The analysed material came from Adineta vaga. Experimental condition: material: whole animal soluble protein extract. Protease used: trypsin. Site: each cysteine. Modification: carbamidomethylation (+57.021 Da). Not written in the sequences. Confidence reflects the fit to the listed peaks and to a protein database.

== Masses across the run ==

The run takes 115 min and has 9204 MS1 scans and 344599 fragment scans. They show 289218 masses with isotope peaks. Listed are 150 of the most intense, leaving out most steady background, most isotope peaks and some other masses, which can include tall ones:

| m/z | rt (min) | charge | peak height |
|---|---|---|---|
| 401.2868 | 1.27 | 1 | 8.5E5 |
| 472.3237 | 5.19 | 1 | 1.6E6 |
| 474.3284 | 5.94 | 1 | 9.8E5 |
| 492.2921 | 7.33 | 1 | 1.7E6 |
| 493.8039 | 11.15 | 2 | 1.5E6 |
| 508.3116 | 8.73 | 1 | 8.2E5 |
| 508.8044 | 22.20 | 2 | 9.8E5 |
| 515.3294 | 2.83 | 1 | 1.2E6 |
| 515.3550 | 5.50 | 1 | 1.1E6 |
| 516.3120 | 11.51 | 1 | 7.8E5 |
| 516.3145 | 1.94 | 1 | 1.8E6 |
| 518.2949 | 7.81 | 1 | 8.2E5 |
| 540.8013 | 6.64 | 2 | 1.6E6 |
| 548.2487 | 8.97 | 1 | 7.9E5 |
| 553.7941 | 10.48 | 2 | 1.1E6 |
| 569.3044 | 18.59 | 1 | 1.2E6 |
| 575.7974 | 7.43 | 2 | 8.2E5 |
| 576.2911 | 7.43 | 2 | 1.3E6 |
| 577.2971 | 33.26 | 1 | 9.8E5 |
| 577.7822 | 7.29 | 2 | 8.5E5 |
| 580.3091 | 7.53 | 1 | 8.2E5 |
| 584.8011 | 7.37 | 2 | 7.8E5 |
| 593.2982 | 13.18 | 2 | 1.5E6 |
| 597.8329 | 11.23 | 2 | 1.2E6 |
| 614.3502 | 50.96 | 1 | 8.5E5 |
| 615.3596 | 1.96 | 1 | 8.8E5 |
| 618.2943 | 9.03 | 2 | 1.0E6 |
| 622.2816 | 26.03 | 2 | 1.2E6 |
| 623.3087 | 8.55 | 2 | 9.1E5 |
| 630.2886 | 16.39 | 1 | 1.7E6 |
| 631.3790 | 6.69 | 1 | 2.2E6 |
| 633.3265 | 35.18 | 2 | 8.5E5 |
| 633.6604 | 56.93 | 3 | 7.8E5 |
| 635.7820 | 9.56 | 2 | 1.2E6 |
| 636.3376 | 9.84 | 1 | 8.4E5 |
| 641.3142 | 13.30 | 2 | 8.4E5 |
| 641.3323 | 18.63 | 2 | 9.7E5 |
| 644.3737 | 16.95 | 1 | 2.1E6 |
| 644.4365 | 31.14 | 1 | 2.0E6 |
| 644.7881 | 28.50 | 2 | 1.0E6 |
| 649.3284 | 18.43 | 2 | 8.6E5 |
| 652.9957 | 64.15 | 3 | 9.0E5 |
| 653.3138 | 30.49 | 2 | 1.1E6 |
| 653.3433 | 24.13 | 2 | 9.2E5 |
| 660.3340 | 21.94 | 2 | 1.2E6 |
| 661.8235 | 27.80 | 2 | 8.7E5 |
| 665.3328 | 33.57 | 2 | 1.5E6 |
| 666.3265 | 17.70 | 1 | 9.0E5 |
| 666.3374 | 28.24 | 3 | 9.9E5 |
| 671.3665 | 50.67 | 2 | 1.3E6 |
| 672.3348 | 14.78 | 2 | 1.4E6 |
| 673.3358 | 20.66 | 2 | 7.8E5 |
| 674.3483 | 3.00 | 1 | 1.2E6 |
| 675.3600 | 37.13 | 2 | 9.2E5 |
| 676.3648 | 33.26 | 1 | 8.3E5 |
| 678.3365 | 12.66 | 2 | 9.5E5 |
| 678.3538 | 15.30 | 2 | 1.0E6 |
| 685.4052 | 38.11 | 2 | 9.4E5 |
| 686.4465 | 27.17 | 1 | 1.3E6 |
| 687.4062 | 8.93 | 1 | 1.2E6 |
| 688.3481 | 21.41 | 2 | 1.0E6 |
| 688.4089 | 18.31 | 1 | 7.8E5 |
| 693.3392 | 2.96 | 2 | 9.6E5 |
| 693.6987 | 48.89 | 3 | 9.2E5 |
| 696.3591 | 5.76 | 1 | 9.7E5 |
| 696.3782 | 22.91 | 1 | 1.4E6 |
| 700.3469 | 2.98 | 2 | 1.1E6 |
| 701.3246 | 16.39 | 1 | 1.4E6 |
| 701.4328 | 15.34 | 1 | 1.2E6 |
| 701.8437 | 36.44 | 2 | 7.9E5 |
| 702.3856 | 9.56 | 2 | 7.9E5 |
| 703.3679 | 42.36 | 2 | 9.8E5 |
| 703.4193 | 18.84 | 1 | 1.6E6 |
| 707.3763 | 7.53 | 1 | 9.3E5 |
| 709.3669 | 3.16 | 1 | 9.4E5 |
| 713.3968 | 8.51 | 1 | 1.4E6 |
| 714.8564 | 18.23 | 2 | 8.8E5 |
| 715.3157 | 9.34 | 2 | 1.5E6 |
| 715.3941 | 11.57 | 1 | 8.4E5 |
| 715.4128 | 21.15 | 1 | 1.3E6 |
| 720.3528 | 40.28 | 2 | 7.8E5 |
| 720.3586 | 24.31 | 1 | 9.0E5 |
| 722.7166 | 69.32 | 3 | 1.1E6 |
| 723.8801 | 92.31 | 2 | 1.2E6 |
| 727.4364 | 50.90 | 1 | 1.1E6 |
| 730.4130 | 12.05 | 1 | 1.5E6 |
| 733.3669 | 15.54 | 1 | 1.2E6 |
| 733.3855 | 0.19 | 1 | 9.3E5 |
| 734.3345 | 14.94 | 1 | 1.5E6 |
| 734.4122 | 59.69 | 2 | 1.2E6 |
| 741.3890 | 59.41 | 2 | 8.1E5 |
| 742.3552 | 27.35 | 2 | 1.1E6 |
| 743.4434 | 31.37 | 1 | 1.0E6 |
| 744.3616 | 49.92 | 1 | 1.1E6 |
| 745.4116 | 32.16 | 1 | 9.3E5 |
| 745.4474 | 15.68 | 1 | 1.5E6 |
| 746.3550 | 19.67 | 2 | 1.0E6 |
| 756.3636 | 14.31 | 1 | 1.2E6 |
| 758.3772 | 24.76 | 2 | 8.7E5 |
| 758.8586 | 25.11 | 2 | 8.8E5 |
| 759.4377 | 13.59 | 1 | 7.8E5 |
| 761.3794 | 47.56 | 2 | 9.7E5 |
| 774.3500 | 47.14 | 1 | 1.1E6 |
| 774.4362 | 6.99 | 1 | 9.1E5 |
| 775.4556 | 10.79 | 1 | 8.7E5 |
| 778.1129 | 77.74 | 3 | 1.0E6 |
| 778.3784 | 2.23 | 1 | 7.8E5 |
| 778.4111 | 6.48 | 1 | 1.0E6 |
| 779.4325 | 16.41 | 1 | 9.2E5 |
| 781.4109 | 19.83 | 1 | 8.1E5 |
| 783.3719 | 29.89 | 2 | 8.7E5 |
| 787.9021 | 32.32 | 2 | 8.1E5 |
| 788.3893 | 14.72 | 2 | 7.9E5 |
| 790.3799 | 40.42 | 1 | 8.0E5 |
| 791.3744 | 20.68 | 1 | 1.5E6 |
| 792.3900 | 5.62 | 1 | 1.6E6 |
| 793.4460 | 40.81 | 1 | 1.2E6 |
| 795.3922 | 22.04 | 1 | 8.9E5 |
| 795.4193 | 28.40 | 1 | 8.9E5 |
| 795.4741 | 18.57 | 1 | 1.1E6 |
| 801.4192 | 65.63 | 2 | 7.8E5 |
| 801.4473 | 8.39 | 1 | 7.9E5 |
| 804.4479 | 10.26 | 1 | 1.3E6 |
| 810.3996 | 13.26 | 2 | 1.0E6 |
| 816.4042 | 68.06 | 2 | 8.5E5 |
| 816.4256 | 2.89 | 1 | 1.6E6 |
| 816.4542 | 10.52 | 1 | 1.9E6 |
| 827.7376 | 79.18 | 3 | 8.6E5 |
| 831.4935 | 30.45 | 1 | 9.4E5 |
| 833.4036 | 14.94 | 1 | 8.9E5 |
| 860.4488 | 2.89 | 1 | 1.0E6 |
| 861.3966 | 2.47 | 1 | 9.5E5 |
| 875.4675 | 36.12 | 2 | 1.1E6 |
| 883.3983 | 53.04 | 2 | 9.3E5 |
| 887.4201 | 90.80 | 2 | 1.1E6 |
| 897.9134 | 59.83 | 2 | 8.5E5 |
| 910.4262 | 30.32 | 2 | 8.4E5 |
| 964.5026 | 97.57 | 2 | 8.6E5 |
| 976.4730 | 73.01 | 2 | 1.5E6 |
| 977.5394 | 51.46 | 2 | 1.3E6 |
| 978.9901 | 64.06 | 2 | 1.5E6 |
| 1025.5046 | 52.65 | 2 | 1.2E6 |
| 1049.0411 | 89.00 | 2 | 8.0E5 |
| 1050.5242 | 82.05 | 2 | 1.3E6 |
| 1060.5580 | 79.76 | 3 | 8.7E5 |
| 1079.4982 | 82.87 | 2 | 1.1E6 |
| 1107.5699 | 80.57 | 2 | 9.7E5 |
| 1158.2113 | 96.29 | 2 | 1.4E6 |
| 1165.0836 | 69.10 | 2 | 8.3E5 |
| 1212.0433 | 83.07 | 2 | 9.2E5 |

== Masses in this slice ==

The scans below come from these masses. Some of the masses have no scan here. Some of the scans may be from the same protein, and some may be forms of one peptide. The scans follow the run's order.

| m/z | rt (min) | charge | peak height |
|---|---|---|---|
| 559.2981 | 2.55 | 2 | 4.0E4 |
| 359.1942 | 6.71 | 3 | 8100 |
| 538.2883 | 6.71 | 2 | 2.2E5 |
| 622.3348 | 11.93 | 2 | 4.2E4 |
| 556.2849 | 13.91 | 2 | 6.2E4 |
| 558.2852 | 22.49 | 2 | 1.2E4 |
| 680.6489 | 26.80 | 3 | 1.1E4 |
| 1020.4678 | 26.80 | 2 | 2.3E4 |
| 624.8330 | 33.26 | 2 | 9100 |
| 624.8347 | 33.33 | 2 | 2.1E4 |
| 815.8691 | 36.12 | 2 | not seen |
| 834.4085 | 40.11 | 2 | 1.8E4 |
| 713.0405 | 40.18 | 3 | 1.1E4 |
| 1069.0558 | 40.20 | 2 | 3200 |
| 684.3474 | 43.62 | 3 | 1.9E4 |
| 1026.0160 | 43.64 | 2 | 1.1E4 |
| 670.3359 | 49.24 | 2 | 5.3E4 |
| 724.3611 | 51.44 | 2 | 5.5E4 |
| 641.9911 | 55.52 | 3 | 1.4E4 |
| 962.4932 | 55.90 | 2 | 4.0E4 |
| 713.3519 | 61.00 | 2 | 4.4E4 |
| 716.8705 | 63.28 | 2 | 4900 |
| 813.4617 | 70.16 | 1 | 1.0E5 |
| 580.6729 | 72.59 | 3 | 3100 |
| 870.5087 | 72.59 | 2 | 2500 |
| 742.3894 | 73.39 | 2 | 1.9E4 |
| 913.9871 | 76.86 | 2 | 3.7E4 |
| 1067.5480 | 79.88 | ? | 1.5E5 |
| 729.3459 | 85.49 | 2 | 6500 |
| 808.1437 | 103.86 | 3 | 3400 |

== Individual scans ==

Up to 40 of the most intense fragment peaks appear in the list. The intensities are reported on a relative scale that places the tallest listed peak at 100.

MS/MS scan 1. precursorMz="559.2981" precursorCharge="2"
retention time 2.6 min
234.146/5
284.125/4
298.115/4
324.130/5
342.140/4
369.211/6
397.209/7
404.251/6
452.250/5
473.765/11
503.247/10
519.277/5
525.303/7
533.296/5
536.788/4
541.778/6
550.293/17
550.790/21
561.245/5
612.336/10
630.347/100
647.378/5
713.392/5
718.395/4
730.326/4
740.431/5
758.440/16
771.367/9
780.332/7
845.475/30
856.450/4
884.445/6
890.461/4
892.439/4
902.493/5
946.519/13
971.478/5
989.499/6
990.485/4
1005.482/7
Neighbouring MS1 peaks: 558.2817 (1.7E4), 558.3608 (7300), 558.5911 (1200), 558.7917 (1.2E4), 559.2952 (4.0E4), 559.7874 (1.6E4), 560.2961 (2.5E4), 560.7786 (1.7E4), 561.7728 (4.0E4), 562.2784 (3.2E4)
Suggested sequence: GNTSKPEGLSK
P(correct): 0.99
Close rivals: none found
What each peak is:
234.146 → y2
284.125 → PEG internal
342.140 → b4-H2O
397.209 → PEGL internal
404.251 → y4
473.765 → y9++
533.296 → y5
550.293 → p-H2O++
550.790 → p-NH3++
612.336 → y6-H2O
630.347 → y6
740.431 → y7-H2O
758.440 → y7
771.367 → b8
845.475 → y8
856.450 → a9
884.445 → b9
946.519 → y9
971.478 → b10

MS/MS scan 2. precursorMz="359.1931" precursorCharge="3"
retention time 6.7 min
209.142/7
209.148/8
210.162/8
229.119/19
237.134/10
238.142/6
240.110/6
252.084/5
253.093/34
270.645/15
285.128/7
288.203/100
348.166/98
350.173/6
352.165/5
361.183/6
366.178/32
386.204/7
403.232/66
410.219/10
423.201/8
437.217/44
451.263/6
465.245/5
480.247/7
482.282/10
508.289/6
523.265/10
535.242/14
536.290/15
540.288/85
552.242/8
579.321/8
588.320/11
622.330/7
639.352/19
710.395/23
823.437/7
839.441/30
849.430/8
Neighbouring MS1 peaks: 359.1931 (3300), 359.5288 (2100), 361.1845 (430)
Suggested sequence: HVEAVHDIR
P(correct): 0.99
Close rivals: none found
What each peak is:
209.142 → a2
229.119 → VE internal
237.134 → b2
253.093 → HD internal
270.645 → y4++
288.203 → y2
348.166 → b3-H2O
366.178 → b3
386.204 → y3-NH3
403.232 → y3
423.201 → AVHD internal
437.217 → b4
465.245 → VHDI internal
508.289 → a5
523.265 → y4-NH3
536.290 → b5
540.288 → y4
622.330 → y5-NH3
639.352 → y5
710.395 → y6
839.441 → y7

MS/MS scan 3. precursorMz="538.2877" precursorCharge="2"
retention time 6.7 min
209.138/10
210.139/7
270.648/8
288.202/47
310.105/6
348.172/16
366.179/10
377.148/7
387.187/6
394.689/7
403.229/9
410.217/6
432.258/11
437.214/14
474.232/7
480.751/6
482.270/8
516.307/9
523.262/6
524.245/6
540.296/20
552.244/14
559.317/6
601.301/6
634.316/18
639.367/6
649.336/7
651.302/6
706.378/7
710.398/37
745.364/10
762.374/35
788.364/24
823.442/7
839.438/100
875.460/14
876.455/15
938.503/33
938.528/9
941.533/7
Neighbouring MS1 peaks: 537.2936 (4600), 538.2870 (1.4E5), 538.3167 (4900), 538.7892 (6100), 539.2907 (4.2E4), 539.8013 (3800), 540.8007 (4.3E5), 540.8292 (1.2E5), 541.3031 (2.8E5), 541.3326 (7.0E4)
The same neutral mass as scan 2, at another charge and at about the same time. Shared peaks include that scan's b4, y2, y3, y4, y4++, y5, y6 and y7.
Suggested sequence: HVEAVHDIR
P(correct): 0.99
Close rivals: none found
What each peak is:
209.138 → a2
270.648 → y4++
288.202 → y2
348.172 → b3-H2O
366.179 → b3
394.689 → b7++
403.229 → y3
437.214 → b4
523.262 → y4-NH3
540.296 → y4
639.367 → y5
710.398 → y6
788.364 → b7
839.438 → y7
938.503 → y8

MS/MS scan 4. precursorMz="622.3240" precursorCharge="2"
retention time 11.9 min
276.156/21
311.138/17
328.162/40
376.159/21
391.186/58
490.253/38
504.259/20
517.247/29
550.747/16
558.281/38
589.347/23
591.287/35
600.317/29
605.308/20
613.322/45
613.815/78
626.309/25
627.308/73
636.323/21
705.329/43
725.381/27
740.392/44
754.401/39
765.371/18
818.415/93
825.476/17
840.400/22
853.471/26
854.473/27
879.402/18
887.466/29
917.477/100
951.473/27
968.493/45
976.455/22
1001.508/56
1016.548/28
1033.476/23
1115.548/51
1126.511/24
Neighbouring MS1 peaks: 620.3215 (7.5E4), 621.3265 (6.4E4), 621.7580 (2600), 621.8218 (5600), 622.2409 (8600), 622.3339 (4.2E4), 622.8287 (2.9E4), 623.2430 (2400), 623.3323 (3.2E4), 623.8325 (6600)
Suggested sequence: KNNFLHVDEK
P(correct): 0.99
Close rivals: none found
What each peak is:
276.156 → y2
391.186 → y3
490.253 → y4
504.259 → b4
558.281 → y9++
600.317 → b5-NH3
613.322 → p-H2O++
613.815 → p-NH3++
627.308 → y5
740.392 → y6
754.401 → b6
825.476 → a7
853.471 → b7
854.473 → b7 iso1
887.466 → y7
951.473 → b8-NH3
968.493 → b8
1001.508 → y8
1115.548 → y9
Probable second peptide in the scan: NNVVINSNTNR/2 at m/z 622.82, with b3 328.162, y5 591.287, y6 705.329, y7 818.415, y8 917.477, y9 1016.548

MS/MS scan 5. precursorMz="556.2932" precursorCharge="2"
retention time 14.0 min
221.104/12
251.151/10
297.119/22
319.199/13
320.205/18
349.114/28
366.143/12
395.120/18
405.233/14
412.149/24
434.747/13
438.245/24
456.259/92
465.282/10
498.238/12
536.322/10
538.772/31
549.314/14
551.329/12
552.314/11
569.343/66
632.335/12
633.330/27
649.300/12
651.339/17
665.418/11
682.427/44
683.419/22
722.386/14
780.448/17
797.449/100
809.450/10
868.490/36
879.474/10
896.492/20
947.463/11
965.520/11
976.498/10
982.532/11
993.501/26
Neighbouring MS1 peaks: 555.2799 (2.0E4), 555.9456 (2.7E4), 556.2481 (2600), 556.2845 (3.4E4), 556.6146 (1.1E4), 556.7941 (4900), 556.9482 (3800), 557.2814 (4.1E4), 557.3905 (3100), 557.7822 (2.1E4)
Suggested sequence: ENADLIHTAK
P(correct): 0.99
Close rivals: none found
What each peak is:
251.151 → IH internal
297.119 → b3-H2O
319.199 → y3
412.149 → b4-H2O
434.747 → y8++
438.245 → y4-H2O
456.259 → y4
465.282 → LIHT internal
551.329 → y5-H2O
552.314 → y5-NH3
569.343 → y5
682.427 → y6
797.449 → y7
868.490 → y8
947.463 → b9-H2O
982.532 → y9

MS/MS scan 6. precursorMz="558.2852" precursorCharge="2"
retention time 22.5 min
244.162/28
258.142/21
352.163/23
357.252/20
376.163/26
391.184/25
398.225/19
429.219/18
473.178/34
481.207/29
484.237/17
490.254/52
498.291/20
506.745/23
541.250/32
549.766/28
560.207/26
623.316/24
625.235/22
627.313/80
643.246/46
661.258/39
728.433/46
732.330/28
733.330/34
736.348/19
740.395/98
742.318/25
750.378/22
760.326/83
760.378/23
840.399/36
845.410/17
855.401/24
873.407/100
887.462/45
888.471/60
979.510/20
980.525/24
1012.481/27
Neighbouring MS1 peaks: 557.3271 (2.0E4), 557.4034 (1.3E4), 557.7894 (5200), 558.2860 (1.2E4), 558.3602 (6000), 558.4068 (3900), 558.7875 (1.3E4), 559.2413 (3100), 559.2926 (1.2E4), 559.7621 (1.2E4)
Compared with scan 4, this peptide measures about 128.08 Da lighter. Shared peaks include that scan's y3, y4, y5, y6 and y7. Shifted by that mass: that scan's b8 to 840.399 (b7 here).
Suggested sequence: NNFLHVDEK
P(correct): 0.90
Close rivals: none found
What each peak is:
258.142 → y2-H2O
352.163 → HVD internal
376.163 → b3
391.184 → y3
481.207 → HVDE internal
490.254 → y4
549.766 → p-NH3++
627.313 → y5
740.395 → y6
840.399 → b7
887.462 → y7

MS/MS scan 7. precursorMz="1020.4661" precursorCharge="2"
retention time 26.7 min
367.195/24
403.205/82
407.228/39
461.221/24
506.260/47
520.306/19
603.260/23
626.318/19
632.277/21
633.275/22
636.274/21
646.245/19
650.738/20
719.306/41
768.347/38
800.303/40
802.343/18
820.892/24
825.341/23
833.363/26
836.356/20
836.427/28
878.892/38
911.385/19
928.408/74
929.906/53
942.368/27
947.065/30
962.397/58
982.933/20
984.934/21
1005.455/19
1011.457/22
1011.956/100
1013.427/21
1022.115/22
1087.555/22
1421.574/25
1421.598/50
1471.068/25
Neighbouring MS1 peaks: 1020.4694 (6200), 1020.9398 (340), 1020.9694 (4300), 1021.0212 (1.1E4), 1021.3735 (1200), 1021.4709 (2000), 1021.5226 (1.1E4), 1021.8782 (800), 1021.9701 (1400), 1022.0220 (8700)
Suggested sequence: AITGYLSEDKENSNDNNR
P(correct): 0.99
Close rivals: none found
What each peak is:
403.205 → y3
506.260 → b5
603.260 → y10++
632.277 → y5
719.306 → y6
833.363 → y7
928.408 → y16++
962.397 → y8
984.934 → y17++
1011.457 → p-H2O++
1011.956 → p-NH3++
1421.598 → y12

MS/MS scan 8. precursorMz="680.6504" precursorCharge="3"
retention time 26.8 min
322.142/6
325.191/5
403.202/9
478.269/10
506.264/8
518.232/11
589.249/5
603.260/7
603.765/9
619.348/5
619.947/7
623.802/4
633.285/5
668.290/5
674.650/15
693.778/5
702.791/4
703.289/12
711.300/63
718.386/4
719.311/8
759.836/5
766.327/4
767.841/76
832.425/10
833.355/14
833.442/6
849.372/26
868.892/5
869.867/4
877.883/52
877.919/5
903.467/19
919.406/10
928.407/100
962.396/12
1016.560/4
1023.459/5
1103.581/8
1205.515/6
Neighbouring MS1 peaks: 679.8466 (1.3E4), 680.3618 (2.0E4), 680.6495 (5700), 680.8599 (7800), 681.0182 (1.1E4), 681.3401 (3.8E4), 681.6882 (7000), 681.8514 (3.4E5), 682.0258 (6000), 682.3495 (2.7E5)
The same neutral mass as scan 7, in a different charge state and at about the same time. The peaks in common include scan 7's b5, y3, y6, y7, y8, y10++ and y16++.
Suggested sequence: AITGYLSEDKENSNDNNR
P(correct): 0.99
Close rivals: none found
What each peak is:
322.142 → TGY internal
325.191 → b4-H2O
403.202 → y3
478.269 → a5
506.264 → b5
518.232 → y4
603.260 → y10++
603.765 → y10++ iso1
619.348 → b6
674.650 → p-H2O+++
702.791 → y12-NH3++
711.300 → y12++
719.311 → y6
767.841 → y13++
833.355 → y7
849.372 → y14++
877.883 → y15++
919.406 → y16-H2O++
928.407 → y16++
962.396 → y8
1205.515 → y10

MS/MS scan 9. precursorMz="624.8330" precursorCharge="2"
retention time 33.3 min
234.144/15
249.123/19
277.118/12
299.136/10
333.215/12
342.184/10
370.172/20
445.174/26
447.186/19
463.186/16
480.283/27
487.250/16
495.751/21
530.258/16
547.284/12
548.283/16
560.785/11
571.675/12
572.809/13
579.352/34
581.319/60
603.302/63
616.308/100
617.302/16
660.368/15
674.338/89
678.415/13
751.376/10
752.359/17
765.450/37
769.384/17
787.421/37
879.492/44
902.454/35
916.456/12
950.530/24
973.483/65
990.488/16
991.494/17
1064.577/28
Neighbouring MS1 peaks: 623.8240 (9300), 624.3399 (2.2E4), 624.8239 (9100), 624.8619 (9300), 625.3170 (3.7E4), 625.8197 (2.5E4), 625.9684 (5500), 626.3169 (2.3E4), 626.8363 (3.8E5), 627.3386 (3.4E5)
Suggested sequence: SPNANSVVFVSK
P(correct): 0.99
Close rivals: none found
What each peak is:
234.144 → y2
299.136 → b3
333.215 → y3
370.172 → b4
480.283 → y4
572.809 → y11-NH3++
579.352 → y5
581.319 → y11++
678.415 → y6
751.376 → b8-H2O
752.359 → b8-NH3
765.450 → y7
769.384 → b8
879.492 → y8
916.456 → b9
950.530 → y9
1064.577 → y10
Probable second peptide in the scan: EFADIAHQYR/2 at m/z 625.30, with b2 277.118, b4 463.186, y4 603.302, y5 674.338, y6 787.421, y7 902.454, y8 973.483

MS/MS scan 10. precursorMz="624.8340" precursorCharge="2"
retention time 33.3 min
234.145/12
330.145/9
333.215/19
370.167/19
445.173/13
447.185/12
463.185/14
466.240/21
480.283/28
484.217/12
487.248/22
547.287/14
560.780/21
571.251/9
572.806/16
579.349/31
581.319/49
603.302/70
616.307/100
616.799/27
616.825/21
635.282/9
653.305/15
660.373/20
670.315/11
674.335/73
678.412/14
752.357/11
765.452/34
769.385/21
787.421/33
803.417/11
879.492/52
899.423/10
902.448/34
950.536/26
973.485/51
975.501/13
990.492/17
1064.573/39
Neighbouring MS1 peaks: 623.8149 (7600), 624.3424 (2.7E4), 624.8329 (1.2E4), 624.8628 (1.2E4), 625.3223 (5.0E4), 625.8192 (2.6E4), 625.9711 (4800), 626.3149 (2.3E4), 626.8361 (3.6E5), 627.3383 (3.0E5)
Same precursor as scan 9 and at about the same time. The peaks in common include scan 9's y4, y5, y6, y7, y8, y9, y10 and y11++.
Suggested sequence: SPNANSVVFVSK
P(correct): 0.99
Close rivals: none found
What each peak is:
234.145 → y2
333.215 → y3
370.167 → b4
480.283 → y4
484.217 → b5
571.251 → b6
572.806 → y11-NH3++
579.349 → y5
581.319 → y11++
670.315 → b7
678.412 → y6
752.357 → b8-NH3
765.452 → y7
769.385 → b8
879.492 → y8
899.423 → b9-NH3
950.536 → y9
1064.573 → y10
Probable second peptide in the scan: EFADIAHQYR/2 at m/z 625.30, with b4 463.185, y3 466.240, y4 603.302, y5 674.335, y6 787.421, y7 902.448, y8 973.485

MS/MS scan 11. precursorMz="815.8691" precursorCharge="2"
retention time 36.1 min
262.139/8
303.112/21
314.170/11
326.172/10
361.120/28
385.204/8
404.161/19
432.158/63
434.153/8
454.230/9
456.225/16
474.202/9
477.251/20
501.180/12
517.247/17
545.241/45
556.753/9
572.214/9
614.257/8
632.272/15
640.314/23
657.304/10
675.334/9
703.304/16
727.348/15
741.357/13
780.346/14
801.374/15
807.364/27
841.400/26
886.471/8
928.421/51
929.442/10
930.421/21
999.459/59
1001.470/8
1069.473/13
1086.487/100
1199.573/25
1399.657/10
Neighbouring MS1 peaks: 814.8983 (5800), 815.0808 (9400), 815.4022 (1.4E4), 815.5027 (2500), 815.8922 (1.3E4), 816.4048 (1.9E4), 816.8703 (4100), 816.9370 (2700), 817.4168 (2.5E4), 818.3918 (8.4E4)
Suggested sequence: ACAELSASNSYGICK
P(correct): 0.99
Close rivals: none found
What each peak is:
303.112 → b3
314.170 → AEL internal
361.120 → CAE internal
404.161 → a4
432.158 → b4
474.202 → CAEL internal
477.251 → y4
517.247 → a5
545.241 → b5
614.257 → b6-H2O
632.272 → b6
640.314 → y5
703.304 → b7
727.348 → y6
780.346 → y14++
928.421 → y8
999.459 → y9
1069.473 → y10-NH3
1086.487 → y10
1199.573 → y11
1399.657 → y13

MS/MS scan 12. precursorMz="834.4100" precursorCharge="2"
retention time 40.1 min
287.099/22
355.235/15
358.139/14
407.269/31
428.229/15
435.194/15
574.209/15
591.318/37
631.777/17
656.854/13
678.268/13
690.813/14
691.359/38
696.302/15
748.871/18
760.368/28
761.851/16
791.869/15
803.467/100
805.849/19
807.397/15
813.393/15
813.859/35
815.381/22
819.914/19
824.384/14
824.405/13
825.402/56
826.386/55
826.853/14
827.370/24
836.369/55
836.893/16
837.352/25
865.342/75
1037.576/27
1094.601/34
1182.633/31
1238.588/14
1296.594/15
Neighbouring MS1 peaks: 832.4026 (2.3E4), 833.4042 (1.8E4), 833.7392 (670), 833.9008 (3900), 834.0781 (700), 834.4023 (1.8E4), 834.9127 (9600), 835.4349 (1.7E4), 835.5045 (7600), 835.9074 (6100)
Suggested sequence: ANDADSGPHPGEIFLK
P(correct): 0.90
Close rivals: none found
What each peak is:
407.269 → y3
574.209 → b6
591.318 → y11++
696.302 → b14-NH3++
803.467 → y7
825.402 → p-H2O++
837.352 → a9
865.342 → b9
1037.576 → y9
1094.601 → y10

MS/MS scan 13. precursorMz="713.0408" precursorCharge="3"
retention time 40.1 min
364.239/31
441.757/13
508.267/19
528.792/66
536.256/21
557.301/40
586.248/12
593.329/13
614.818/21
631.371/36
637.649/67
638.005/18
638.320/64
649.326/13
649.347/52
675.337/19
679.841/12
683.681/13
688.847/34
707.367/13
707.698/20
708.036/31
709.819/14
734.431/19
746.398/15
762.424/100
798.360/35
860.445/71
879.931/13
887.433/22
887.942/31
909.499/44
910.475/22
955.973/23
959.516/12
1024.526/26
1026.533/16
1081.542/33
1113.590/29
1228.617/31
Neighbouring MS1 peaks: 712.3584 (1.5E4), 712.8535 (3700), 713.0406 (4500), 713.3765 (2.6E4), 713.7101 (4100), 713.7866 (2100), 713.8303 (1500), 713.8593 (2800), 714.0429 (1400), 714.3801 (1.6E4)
Suggested sequence: IIHGGNGLFDGPVNDENLKK
P(correct): 0.99
Close rivals: none found
What each peak is:
364.239 → b3
528.792 → y9++
557.301 → y10++
614.818 → y11++
631.371 → y5
637.649 → y18+++
649.347 → b7
679.841 → y12-NH3++
707.367 → p-NH3+++
707.698 → p-NH3+++ iso1
708.036 → p-NH3+++ iso2
734.431 → a8
746.398 → y6
762.424 → b8
860.445 → y7
887.433 → y17++
887.942 → y17++ iso1
909.499 → b9
955.973 → y18++
959.516 → y8
1024.526 → b10
1081.542 → b11
1113.590 → y10
1228.617 → y11

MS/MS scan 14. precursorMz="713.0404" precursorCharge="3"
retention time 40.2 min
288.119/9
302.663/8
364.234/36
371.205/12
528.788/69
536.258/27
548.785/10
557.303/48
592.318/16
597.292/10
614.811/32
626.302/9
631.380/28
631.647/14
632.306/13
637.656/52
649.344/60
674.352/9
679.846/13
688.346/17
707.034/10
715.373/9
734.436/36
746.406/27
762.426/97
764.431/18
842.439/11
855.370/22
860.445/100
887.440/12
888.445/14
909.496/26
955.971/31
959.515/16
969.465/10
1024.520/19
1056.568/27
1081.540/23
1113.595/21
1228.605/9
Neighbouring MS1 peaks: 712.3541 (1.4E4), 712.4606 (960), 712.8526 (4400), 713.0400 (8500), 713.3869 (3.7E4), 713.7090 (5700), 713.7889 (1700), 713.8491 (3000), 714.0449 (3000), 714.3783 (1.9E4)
Same precursor as scan 13 and at about the same time. Shared peaks include that scan's y8, y9++, y10, y10++, y11, y11++, y17++ and y18++.
Suggested sequence: IIHGGNGLFDGPVNDENLKK
P(correct): 0.99
Close rivals: none found
What each peak is:
364.234 → b3
528.788 → y9++
548.785 → y10-NH3++
557.303 → y10++
592.318 → b6
614.811 → y11++
631.380 → y5
649.344 → b7
688.346 → y12++
707.034 → p-H2O+++
734.436 → a8
746.406 → y6
762.426 → b8
842.439 → y7-H2O
860.445 → y7
887.440 → y17++
909.496 → b9
955.971 → y18++
959.515 → y8
1024.520 → b10
1056.568 → y9
1081.540 → b11
1113.595 → y10
1228.605 → y11

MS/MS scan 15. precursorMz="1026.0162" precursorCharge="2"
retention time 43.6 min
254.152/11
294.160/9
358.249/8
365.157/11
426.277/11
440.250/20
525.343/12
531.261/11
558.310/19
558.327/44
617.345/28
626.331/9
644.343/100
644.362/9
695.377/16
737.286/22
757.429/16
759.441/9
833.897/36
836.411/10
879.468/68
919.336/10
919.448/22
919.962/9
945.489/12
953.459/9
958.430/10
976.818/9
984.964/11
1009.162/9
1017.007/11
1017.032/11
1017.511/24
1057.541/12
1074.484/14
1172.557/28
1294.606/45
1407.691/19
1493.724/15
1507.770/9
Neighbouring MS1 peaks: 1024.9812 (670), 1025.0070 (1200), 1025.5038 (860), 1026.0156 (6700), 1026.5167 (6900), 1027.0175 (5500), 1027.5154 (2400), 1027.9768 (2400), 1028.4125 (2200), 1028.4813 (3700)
Suggested sequence: LTGICVIGENDPSHPNTVK
P(correct): 0.90
Close rivals: none found
What each peak is:
254.152 → b3-H2O
558.327 → y5
626.331 → b6-H2O
644.343 → b6
695.377 → y6
757.429 → b7
833.897 → y15++
879.468 → y8
1017.007 → p-H2O++
1017.511 → p-NH3++
1057.541 → b10
1172.557 → b11
1294.606 → y12
1407.691 → y13
1493.724 → b14

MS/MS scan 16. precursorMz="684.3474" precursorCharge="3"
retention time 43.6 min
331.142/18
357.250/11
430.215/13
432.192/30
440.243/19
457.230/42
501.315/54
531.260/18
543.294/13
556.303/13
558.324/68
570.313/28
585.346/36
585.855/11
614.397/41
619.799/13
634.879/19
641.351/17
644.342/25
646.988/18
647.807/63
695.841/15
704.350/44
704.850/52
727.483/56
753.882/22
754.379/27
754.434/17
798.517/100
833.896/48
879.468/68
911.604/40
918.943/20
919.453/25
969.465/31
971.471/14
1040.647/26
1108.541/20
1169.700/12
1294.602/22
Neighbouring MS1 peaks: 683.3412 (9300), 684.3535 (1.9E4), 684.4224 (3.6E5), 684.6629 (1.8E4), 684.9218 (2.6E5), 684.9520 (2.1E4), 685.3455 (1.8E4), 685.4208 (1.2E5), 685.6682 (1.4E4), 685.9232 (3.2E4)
Same neutral mass as scan 15, at another charge and at about the same time. Shared peaks include scan 15's b6, y5, y8, y12 and y15++.
Suggested sequence: LTGICVIGENDPSHPNTVK
P(correct): 0.99
Close rivals: none found
What each peak is:
331.142 → GIC internal
430.215 → GICV internal
432.192 → TGIC internal
440.243 → y8++
558.324 → y5
644.342 → b6
647.807 → y12++
695.841 → y13-NH3++
704.350 → y13++
704.850 → y13++ iso1
753.882 → y14++
754.379 → y14++ iso1
833.896 → y15++
879.468 → y8
918.943 → y17++
969.465 → y18++
1108.541 → y10
1294.602 → y12
Probable second peptide in the scan: VVEEIAIIPTKR/2 at m/z 684.42, with b4 457.230, y4 501.315, b5 570.313, y5 614.397, b6 641.351, y6 727.483, b7 754.434, y7 798.517, y8 911.604, y9 1040.647

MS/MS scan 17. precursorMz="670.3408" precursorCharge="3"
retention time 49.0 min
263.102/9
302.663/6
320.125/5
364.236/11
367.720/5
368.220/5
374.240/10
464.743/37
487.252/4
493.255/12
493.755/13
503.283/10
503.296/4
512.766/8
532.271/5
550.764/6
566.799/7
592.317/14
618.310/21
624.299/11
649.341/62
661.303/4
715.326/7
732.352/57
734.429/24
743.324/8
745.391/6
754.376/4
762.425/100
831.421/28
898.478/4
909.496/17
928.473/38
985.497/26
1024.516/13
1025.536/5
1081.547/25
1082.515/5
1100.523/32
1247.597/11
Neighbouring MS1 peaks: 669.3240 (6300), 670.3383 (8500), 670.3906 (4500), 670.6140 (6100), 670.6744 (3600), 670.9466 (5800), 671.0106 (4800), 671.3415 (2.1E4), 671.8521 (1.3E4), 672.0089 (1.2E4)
Relative to scan 14, the neutral mass is about 128.10 Da lighter. The peaks in common include that scan's b3, b6, b7, b8, b9, b10 and b11. Shifted by that mass: scan 14's y5 to 503.283 (y4 here), y6 to 618.310 (y5 here), y7 to 732.352 (y6 here), y8 to 831.421 (y7 here), y9 to 928.473 (y8 here).
Suggested sequence: IIHGGNGLFDGPVNDENLK
P(correct): 0.99
Close rivals: none found
What each peak is:
263.102 → FD internal
320.125 → FDG internal
364.236 → b3
374.240 → y3
464.743 → y8++
493.255 → y9++
493.755 → y9++ iso1
503.283 → y4
512.766 → b10++
532.271 → b11-H2O++
550.764 → y10++
592.317 → b6
618.310 → y5
624.299 → y11++
649.341 → b7
715.326 → y6-NH3
732.352 → y6
734.429 → a8
762.425 → b8
831.421 → y7
909.496 → b9
928.473 → y8
985.497 → y9
1024.516 → b10
1081.547 → b11
1082.515 → y10-H2O
1100.523 → y10
1247.597 → y11

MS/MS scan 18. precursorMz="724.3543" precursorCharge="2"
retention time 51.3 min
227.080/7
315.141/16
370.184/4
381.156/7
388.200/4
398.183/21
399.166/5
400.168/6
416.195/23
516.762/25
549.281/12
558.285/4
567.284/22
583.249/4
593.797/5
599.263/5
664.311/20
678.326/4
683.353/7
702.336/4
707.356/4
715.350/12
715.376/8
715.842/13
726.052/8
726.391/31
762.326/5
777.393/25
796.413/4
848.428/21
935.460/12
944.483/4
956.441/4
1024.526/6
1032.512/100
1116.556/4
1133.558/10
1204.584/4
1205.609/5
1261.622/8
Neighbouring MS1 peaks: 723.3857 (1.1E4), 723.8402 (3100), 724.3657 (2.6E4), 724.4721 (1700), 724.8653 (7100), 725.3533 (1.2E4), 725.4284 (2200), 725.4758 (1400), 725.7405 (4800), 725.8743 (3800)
Suggested sequence: WGATPSAIDTCLR
P(correct): 0.99
Close rivals: none found
What each peak is:
315.141 → b3
388.200 → a4
398.183 → b4-H2O
416.195 → b4
516.762 → y9++
549.281 → y4
558.285 → y10-H2O++
567.284 → y10++
593.797 → y11-H2O++
664.311 → y5
715.350 → p-H2O++
715.842 → p-NH3++
777.393 → y6
848.428 → y7
935.460 → y8
1032.512 → y9
1133.558 → y10
1204.584 → y11
1261.622 → y12

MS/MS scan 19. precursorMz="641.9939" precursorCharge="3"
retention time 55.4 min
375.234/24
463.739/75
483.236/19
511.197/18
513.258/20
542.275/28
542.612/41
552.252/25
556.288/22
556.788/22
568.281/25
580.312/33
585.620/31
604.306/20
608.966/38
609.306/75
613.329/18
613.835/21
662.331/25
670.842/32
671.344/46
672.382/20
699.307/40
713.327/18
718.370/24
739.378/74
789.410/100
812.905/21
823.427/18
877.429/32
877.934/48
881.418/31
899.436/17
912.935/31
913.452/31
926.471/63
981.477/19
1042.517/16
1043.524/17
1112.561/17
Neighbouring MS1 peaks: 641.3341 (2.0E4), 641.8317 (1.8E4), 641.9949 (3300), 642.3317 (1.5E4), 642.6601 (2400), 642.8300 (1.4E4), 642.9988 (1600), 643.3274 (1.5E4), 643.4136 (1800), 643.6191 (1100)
Suggested sequence: VAEFHDISVHADLDSLR
P(correct): 0.99
Close rivals: none found
What each peak is:
375.234 → y3
463.739 → y8++
542.275 → y14+++
542.612 → y14+++ iso1
556.788 → y10++
568.281 → b10++
608.966 → y16+++
609.306 → y16+++ iso1
613.329 → y11++
613.835 → y11++ iso1
662.331 → y12-NH3++
670.842 → y12++
671.344 → y12++ iso1
699.307 → b6
718.370 → y6
739.378 → y13++
789.410 → y7
812.905 → y14++
877.429 → y15++
877.934 → y15++ iso1
881.418 → b8-H2O
899.436 → b8
912.935 → y16++
926.471 → y8
1112.561 → y10

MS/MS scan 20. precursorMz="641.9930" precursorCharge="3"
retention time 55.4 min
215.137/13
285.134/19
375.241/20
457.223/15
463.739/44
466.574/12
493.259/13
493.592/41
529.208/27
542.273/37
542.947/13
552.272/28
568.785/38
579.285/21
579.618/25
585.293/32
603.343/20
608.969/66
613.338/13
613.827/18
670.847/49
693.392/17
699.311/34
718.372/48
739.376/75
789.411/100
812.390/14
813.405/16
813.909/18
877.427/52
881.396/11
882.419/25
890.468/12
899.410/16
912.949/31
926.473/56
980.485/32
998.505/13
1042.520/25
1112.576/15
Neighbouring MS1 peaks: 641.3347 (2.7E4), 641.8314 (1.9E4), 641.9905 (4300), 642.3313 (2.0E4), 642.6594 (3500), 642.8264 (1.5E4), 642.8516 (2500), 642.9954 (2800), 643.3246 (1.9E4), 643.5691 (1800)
The same precursor as scan 19 and at about the same time. Recurring here: scan 19's y10, y11++, y12++, y13++, y14+++, y15++, y16++ and y16+++.
Suggested sequence: VAEFHDISVHADLDSLR
P(correct): 0.99
Close rivals: none found
What each peak is:
285.134 → FH internal
375.241 → y3
463.739 → y8++
529.208 → EFHD internal
542.273 → y14+++
585.293 → y15+++
603.343 → y5
608.969 → y16+++
613.338 → y11++
670.847 → y12++
699.311 → b6
718.372 → y6
739.376 → y13++
789.411 → y7
812.390 → b7
877.427 → y15++
899.410 → b8
912.949 → y16++
926.473 → y8
980.485 → b9-H2O
998.505 → b9
1112.576 → y10

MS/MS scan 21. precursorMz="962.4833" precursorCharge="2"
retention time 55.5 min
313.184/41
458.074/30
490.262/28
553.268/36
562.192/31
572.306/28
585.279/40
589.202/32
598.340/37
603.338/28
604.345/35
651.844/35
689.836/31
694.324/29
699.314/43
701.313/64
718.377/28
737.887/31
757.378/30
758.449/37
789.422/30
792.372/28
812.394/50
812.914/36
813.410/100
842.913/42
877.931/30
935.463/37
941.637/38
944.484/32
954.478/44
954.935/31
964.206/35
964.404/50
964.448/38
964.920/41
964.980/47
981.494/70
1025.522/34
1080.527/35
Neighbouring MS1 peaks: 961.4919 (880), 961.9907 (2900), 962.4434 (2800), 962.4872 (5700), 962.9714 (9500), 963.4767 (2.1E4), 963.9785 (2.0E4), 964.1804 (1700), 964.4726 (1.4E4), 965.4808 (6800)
Same neutral mass as scan 20, in a different charge state and at about the same time. Recurring here: that scan's b6, b7, y5, y6 and y7.
Suggested sequence: VAEFHDISVHADLDSLR
P(correct): 0.99
Close rivals: none found
What each peak is:
490.262 → y4
603.338 → y5
699.314 → b6
718.377 → y6
789.422 → y7
812.394 → b7
812.914 → y14++
1025.522 → y9

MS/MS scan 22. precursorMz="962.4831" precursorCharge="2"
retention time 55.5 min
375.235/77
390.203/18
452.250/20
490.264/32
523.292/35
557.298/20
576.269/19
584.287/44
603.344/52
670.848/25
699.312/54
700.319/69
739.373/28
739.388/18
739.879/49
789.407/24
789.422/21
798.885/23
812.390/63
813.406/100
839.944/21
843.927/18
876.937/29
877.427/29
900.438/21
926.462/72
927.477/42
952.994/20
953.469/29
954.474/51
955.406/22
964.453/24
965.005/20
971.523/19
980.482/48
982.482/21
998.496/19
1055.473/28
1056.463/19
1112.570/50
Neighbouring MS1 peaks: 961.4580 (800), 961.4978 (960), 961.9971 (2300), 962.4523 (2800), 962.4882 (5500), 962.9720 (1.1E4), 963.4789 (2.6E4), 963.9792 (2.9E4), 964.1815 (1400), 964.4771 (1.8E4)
The same precursor as scan 21 and at about the same time. Recurring here: that scan's b6, b7, y4, y5 and y7.
Suggested sequence: VAEFHDISVHADLDSLR
P(correct): 0.99
Close rivals: none found
What each peak is:
375.235 → y3
490.264 → y4
584.287 → b5
603.344 → y5
670.848 → y12++
699.312 → b6
739.373 → y13++
739.879 → y13++ iso1
789.407 → y7
812.390 → b7
877.427 → y15++
926.462 → y8
953.469 → p-H2O++
980.482 → b9-H2O
998.496 → b9
1112.570 → y10

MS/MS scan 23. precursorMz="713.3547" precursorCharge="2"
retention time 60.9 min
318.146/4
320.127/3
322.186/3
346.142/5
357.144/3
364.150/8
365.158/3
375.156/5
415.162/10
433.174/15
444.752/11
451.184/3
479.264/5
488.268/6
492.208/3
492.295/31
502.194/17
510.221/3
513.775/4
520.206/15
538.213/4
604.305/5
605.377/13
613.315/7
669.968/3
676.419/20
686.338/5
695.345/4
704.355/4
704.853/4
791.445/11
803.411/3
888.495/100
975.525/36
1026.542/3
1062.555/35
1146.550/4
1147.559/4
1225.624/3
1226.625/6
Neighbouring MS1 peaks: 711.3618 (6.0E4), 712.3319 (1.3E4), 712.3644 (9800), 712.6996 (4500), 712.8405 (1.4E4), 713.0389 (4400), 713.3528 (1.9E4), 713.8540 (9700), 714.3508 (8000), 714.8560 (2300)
Suggested sequence: unidentified

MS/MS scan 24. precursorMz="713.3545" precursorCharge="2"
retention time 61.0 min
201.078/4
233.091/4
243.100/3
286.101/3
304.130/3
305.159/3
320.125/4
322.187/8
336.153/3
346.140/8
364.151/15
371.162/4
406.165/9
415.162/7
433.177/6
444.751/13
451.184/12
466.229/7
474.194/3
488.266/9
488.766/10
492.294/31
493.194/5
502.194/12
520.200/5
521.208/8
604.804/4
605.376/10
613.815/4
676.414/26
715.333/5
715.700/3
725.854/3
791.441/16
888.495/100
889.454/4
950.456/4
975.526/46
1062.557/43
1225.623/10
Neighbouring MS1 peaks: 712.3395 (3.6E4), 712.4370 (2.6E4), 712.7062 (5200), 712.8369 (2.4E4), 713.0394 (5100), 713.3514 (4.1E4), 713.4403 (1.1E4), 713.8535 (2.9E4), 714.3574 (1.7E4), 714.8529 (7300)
Suggested sequence: unidentified

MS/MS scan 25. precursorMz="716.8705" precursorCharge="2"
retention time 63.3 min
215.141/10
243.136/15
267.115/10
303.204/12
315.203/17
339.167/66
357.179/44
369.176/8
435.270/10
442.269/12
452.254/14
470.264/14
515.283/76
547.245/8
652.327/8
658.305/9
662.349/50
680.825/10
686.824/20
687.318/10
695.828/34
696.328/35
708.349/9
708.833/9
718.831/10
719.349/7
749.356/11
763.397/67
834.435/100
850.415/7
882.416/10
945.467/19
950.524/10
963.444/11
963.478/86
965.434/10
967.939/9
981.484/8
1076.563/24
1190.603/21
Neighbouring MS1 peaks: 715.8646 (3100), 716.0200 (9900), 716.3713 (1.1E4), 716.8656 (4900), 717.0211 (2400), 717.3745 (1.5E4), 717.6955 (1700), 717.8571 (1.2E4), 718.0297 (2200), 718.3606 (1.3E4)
Suggested sequence: EINLEATFPDGVK
P(correct): 0.99
Close rivals: none found
What each peak is:
215.141 → a2
243.136 → b2
303.204 → y3
339.167 → b3-H2O
357.179 → b3
369.176 → PDGV internal
442.269 → a4
452.254 → b4-H2O
470.264 → b4
515.283 → y5
652.327 → b6-H2O
662.349 → y6
708.349 → p-NH3++
763.397 → y7
834.435 → y8
945.467 → y9-H2O
963.478 → y9
1076.563 → y10
1190.603 → y11

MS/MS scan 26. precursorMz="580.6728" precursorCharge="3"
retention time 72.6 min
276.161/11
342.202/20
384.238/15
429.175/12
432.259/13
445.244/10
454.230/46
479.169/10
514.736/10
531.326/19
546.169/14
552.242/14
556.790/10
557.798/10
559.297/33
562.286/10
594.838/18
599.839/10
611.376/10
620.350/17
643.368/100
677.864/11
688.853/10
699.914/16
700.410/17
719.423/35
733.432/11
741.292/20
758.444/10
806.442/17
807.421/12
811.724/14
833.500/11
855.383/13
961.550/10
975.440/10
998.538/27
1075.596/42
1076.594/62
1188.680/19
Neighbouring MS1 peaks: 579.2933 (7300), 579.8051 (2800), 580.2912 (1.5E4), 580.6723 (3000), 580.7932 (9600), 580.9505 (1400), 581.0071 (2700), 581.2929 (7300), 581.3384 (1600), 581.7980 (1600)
Suggested sequence: LLDIPINEIVRPGYK
P(correct): 0.99
Close rivals: none found
What each peak is:
342.202 → b3
454.230 → PINE internal
594.838 → y10++
620.350 → y5
643.368 → y11++
699.914 → y12++
700.410 → y12++ iso1
719.423 → y6
961.550 → y8
1075.596 → y9
1188.680 → y10

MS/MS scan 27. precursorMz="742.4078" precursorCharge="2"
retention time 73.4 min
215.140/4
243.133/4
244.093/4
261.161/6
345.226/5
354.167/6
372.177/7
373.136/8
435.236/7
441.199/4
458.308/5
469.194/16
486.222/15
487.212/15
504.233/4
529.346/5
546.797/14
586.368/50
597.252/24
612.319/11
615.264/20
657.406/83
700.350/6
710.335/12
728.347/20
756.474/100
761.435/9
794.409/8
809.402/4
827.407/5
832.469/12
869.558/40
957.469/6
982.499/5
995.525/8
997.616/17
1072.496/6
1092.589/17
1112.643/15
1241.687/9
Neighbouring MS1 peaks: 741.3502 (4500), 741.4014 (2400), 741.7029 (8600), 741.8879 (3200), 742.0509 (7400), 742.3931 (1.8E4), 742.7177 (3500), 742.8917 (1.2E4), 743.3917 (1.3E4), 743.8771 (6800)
Suggested sequence: ELEDQIVAGAIGLR
P(correct): 0.99
Close rivals: none found
What each peak is:
215.140 → a2
243.133 → b2
244.093 → DQ internal
345.226 → y3
354.167 → b3-H2O
372.177 → b3
373.136 → EDQ internal
458.308 → y4
469.194 → b4-H2O
486.222 → LEDQ internal
529.346 → y5
586.368 → y6
597.252 → b5-H2O
615.264 → b5
657.406 → y7
700.350 → a6
710.335 → b6-H2O
728.347 → b6
756.474 → y8
809.402 → b7-H2O
869.558 → y9
997.616 → y10
1112.643 → y11
1241.687 → y12

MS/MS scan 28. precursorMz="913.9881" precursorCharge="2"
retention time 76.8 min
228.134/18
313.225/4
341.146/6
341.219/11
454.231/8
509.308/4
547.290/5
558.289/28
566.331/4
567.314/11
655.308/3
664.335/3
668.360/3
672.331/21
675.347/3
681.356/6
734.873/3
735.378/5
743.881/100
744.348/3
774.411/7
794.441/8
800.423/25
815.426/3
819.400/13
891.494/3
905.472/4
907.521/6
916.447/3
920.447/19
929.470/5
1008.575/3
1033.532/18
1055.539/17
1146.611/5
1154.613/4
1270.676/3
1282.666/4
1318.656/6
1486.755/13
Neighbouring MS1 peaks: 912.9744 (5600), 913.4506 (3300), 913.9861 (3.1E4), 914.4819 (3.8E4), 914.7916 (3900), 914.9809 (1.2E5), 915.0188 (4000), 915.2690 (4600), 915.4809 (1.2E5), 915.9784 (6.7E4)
Suggested sequence: LNIPAGDILTFNPGEQK
P(correct): 0.99
Close rivals: none found
What each peak is:
228.134 → b2
313.225 → a3
341.146 → PAGD internal
341.219 → b3
454.231 → PAGDI internal
509.308 → b5
558.289 → y5
566.331 → b6
567.314 → PAGDIL internal
655.308 → y6-NH3
664.335 → b7-NH3
672.331 → y6
681.356 → b7
734.873 → y14-H2O++
735.378 → y14-H2O++ iso1
743.881 → y14++
794.441 → b8
800.423 → y15++
819.400 → y7
905.472 → p-NH3++
907.521 → b9
920.447 → y8
1008.575 → b10
1033.532 → y9
1146.611 → y10
1318.656 → y12
1486.755 → y14

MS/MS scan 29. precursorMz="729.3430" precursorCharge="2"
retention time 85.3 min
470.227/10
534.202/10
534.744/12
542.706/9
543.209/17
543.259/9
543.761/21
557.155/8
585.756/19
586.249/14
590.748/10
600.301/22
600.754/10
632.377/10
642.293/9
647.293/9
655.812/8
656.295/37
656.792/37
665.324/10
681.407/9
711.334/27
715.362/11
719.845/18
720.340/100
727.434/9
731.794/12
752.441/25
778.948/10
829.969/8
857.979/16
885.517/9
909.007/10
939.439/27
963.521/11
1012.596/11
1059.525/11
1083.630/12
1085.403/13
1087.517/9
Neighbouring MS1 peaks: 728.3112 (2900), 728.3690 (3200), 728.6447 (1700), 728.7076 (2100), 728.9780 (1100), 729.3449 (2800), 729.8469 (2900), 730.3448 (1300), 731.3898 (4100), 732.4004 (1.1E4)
Suggested sequence: no peptide assigned

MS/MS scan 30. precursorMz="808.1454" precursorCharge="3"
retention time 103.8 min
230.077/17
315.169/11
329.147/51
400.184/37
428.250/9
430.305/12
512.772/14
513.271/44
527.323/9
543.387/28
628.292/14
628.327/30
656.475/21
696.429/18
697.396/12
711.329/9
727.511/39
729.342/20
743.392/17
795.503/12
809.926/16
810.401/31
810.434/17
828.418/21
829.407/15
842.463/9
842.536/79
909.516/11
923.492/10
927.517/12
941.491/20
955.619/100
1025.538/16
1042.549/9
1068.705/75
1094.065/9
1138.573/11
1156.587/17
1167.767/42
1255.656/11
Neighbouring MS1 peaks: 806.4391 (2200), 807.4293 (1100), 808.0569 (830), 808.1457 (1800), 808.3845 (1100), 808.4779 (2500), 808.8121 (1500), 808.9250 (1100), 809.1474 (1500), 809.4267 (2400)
Suggested sequence: no reliable match

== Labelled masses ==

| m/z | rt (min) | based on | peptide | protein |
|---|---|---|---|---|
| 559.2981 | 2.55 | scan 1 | GNTSKPEGLSK | a variant or close relative of Urease (A0A813Z9B2) |
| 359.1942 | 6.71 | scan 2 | HVEAVHDIR | Urease (A0A813Z9B2) |
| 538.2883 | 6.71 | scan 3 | HVEAVHDIR | Urease (A0A813Z9B2) |
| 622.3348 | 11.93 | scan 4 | KNNFLHVDEK | Urease (A0A813Z9B2) |
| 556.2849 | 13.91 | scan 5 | ENADLIHTAK | J domain-containing protein (A0A814IG84) |
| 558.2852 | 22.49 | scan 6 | NNFLHVDEK | Urease (A0A813Z9B2) |
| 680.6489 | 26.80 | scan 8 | AITGYLSEDKENSNDNNR | a variant or close relative of Urease (A0A813Z9B2) |
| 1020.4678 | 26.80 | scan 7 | AITGYLSEDKENSNDNNR | a variant or close relative of Urease (A0A813Z9B2) |
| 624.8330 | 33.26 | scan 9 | SPNANSVVFVSK | Urease (A0A813Z9B2) |
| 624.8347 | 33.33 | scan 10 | SPNANSVVFVSK | Urease (A0A813Z9B2) |
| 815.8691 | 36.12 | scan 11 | ACAELSASNSYGICK | Urease (A0A813Z9B2) |
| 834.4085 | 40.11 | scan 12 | ANDADSGPHPGEIFLK | Urease (A0A813Z9B2) |
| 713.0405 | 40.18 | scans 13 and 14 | IIHGGNGLFDGPVNDENLKK | Urease (A0A813Z9B2) |
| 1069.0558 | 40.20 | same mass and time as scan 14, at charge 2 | IIHGGNGLFDGPVNDENLKK | Urease (A0A813Z9B2) |
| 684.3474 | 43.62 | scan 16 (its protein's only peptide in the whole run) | LTGICVIGENDPSHPNTVK | a variant or close relative of PITH domain-containing protein (A0A814SFF1) (rests on one peptide) |
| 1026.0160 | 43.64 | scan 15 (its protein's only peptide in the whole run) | LTGICVIGENDPSHPNTVK | a variant or close relative of PITH domain-containing protein (A0A814SFF1) (rests on one peptide) |
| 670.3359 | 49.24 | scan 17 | IIHGGNGLFDGPVNDENLK | Urease (A0A813Z9B2) |
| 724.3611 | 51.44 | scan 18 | WGATPSAIDTCLR | Urease (A0A813Z9B2) |
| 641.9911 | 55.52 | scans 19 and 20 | VAEFHDISVHADLDSLR | a variant or close relative of Urease (A0A813Z9B2) |
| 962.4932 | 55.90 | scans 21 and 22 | VAEFHDISVHADLDSLR | a variant or close relative of Urease (A0A813Z9B2) |
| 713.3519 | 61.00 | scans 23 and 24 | not assigned | - |
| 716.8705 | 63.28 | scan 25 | EINLEATFPDGVK | Urease (A0A813Z9B2) |
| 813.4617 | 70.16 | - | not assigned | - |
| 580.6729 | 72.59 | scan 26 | LLDIPINEIVRPGYK | J domain-containing protein (A0A814IG84) |
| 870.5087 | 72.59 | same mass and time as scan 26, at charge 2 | LLDIPINEIVRPGYK | J domain-containing protein (A0A814IG84) |
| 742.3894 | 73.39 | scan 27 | ELEDQIVAGAIGLR | Urease (A0A813Z9B2) |
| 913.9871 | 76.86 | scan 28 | LNIPAGDILTFNPGEQK | Urease (A0A813Z9B2) |
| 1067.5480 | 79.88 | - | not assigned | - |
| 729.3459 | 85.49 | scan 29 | not assigned | - |
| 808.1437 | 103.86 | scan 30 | not assigned | - |

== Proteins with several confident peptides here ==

- Scans 1, 2, 3, 4, 6, 7, 8, 9, 10, 11, 12, 13, 14, 17, 18, 19, 20, 21, 22, 25, 27 and 28: 15 peptides of Urease (JYZ213_LOCUS10324, A0A813Z9B2, Adineta steineri) or of its close relatives.
- Scans 5 and 26: 2 peptides of J domain-containing protein (EDS130_LOCUS10914, A0A814IG84, Adineta ricciae). These scans cover residues 225-234 and 255-269 of its 334 residues.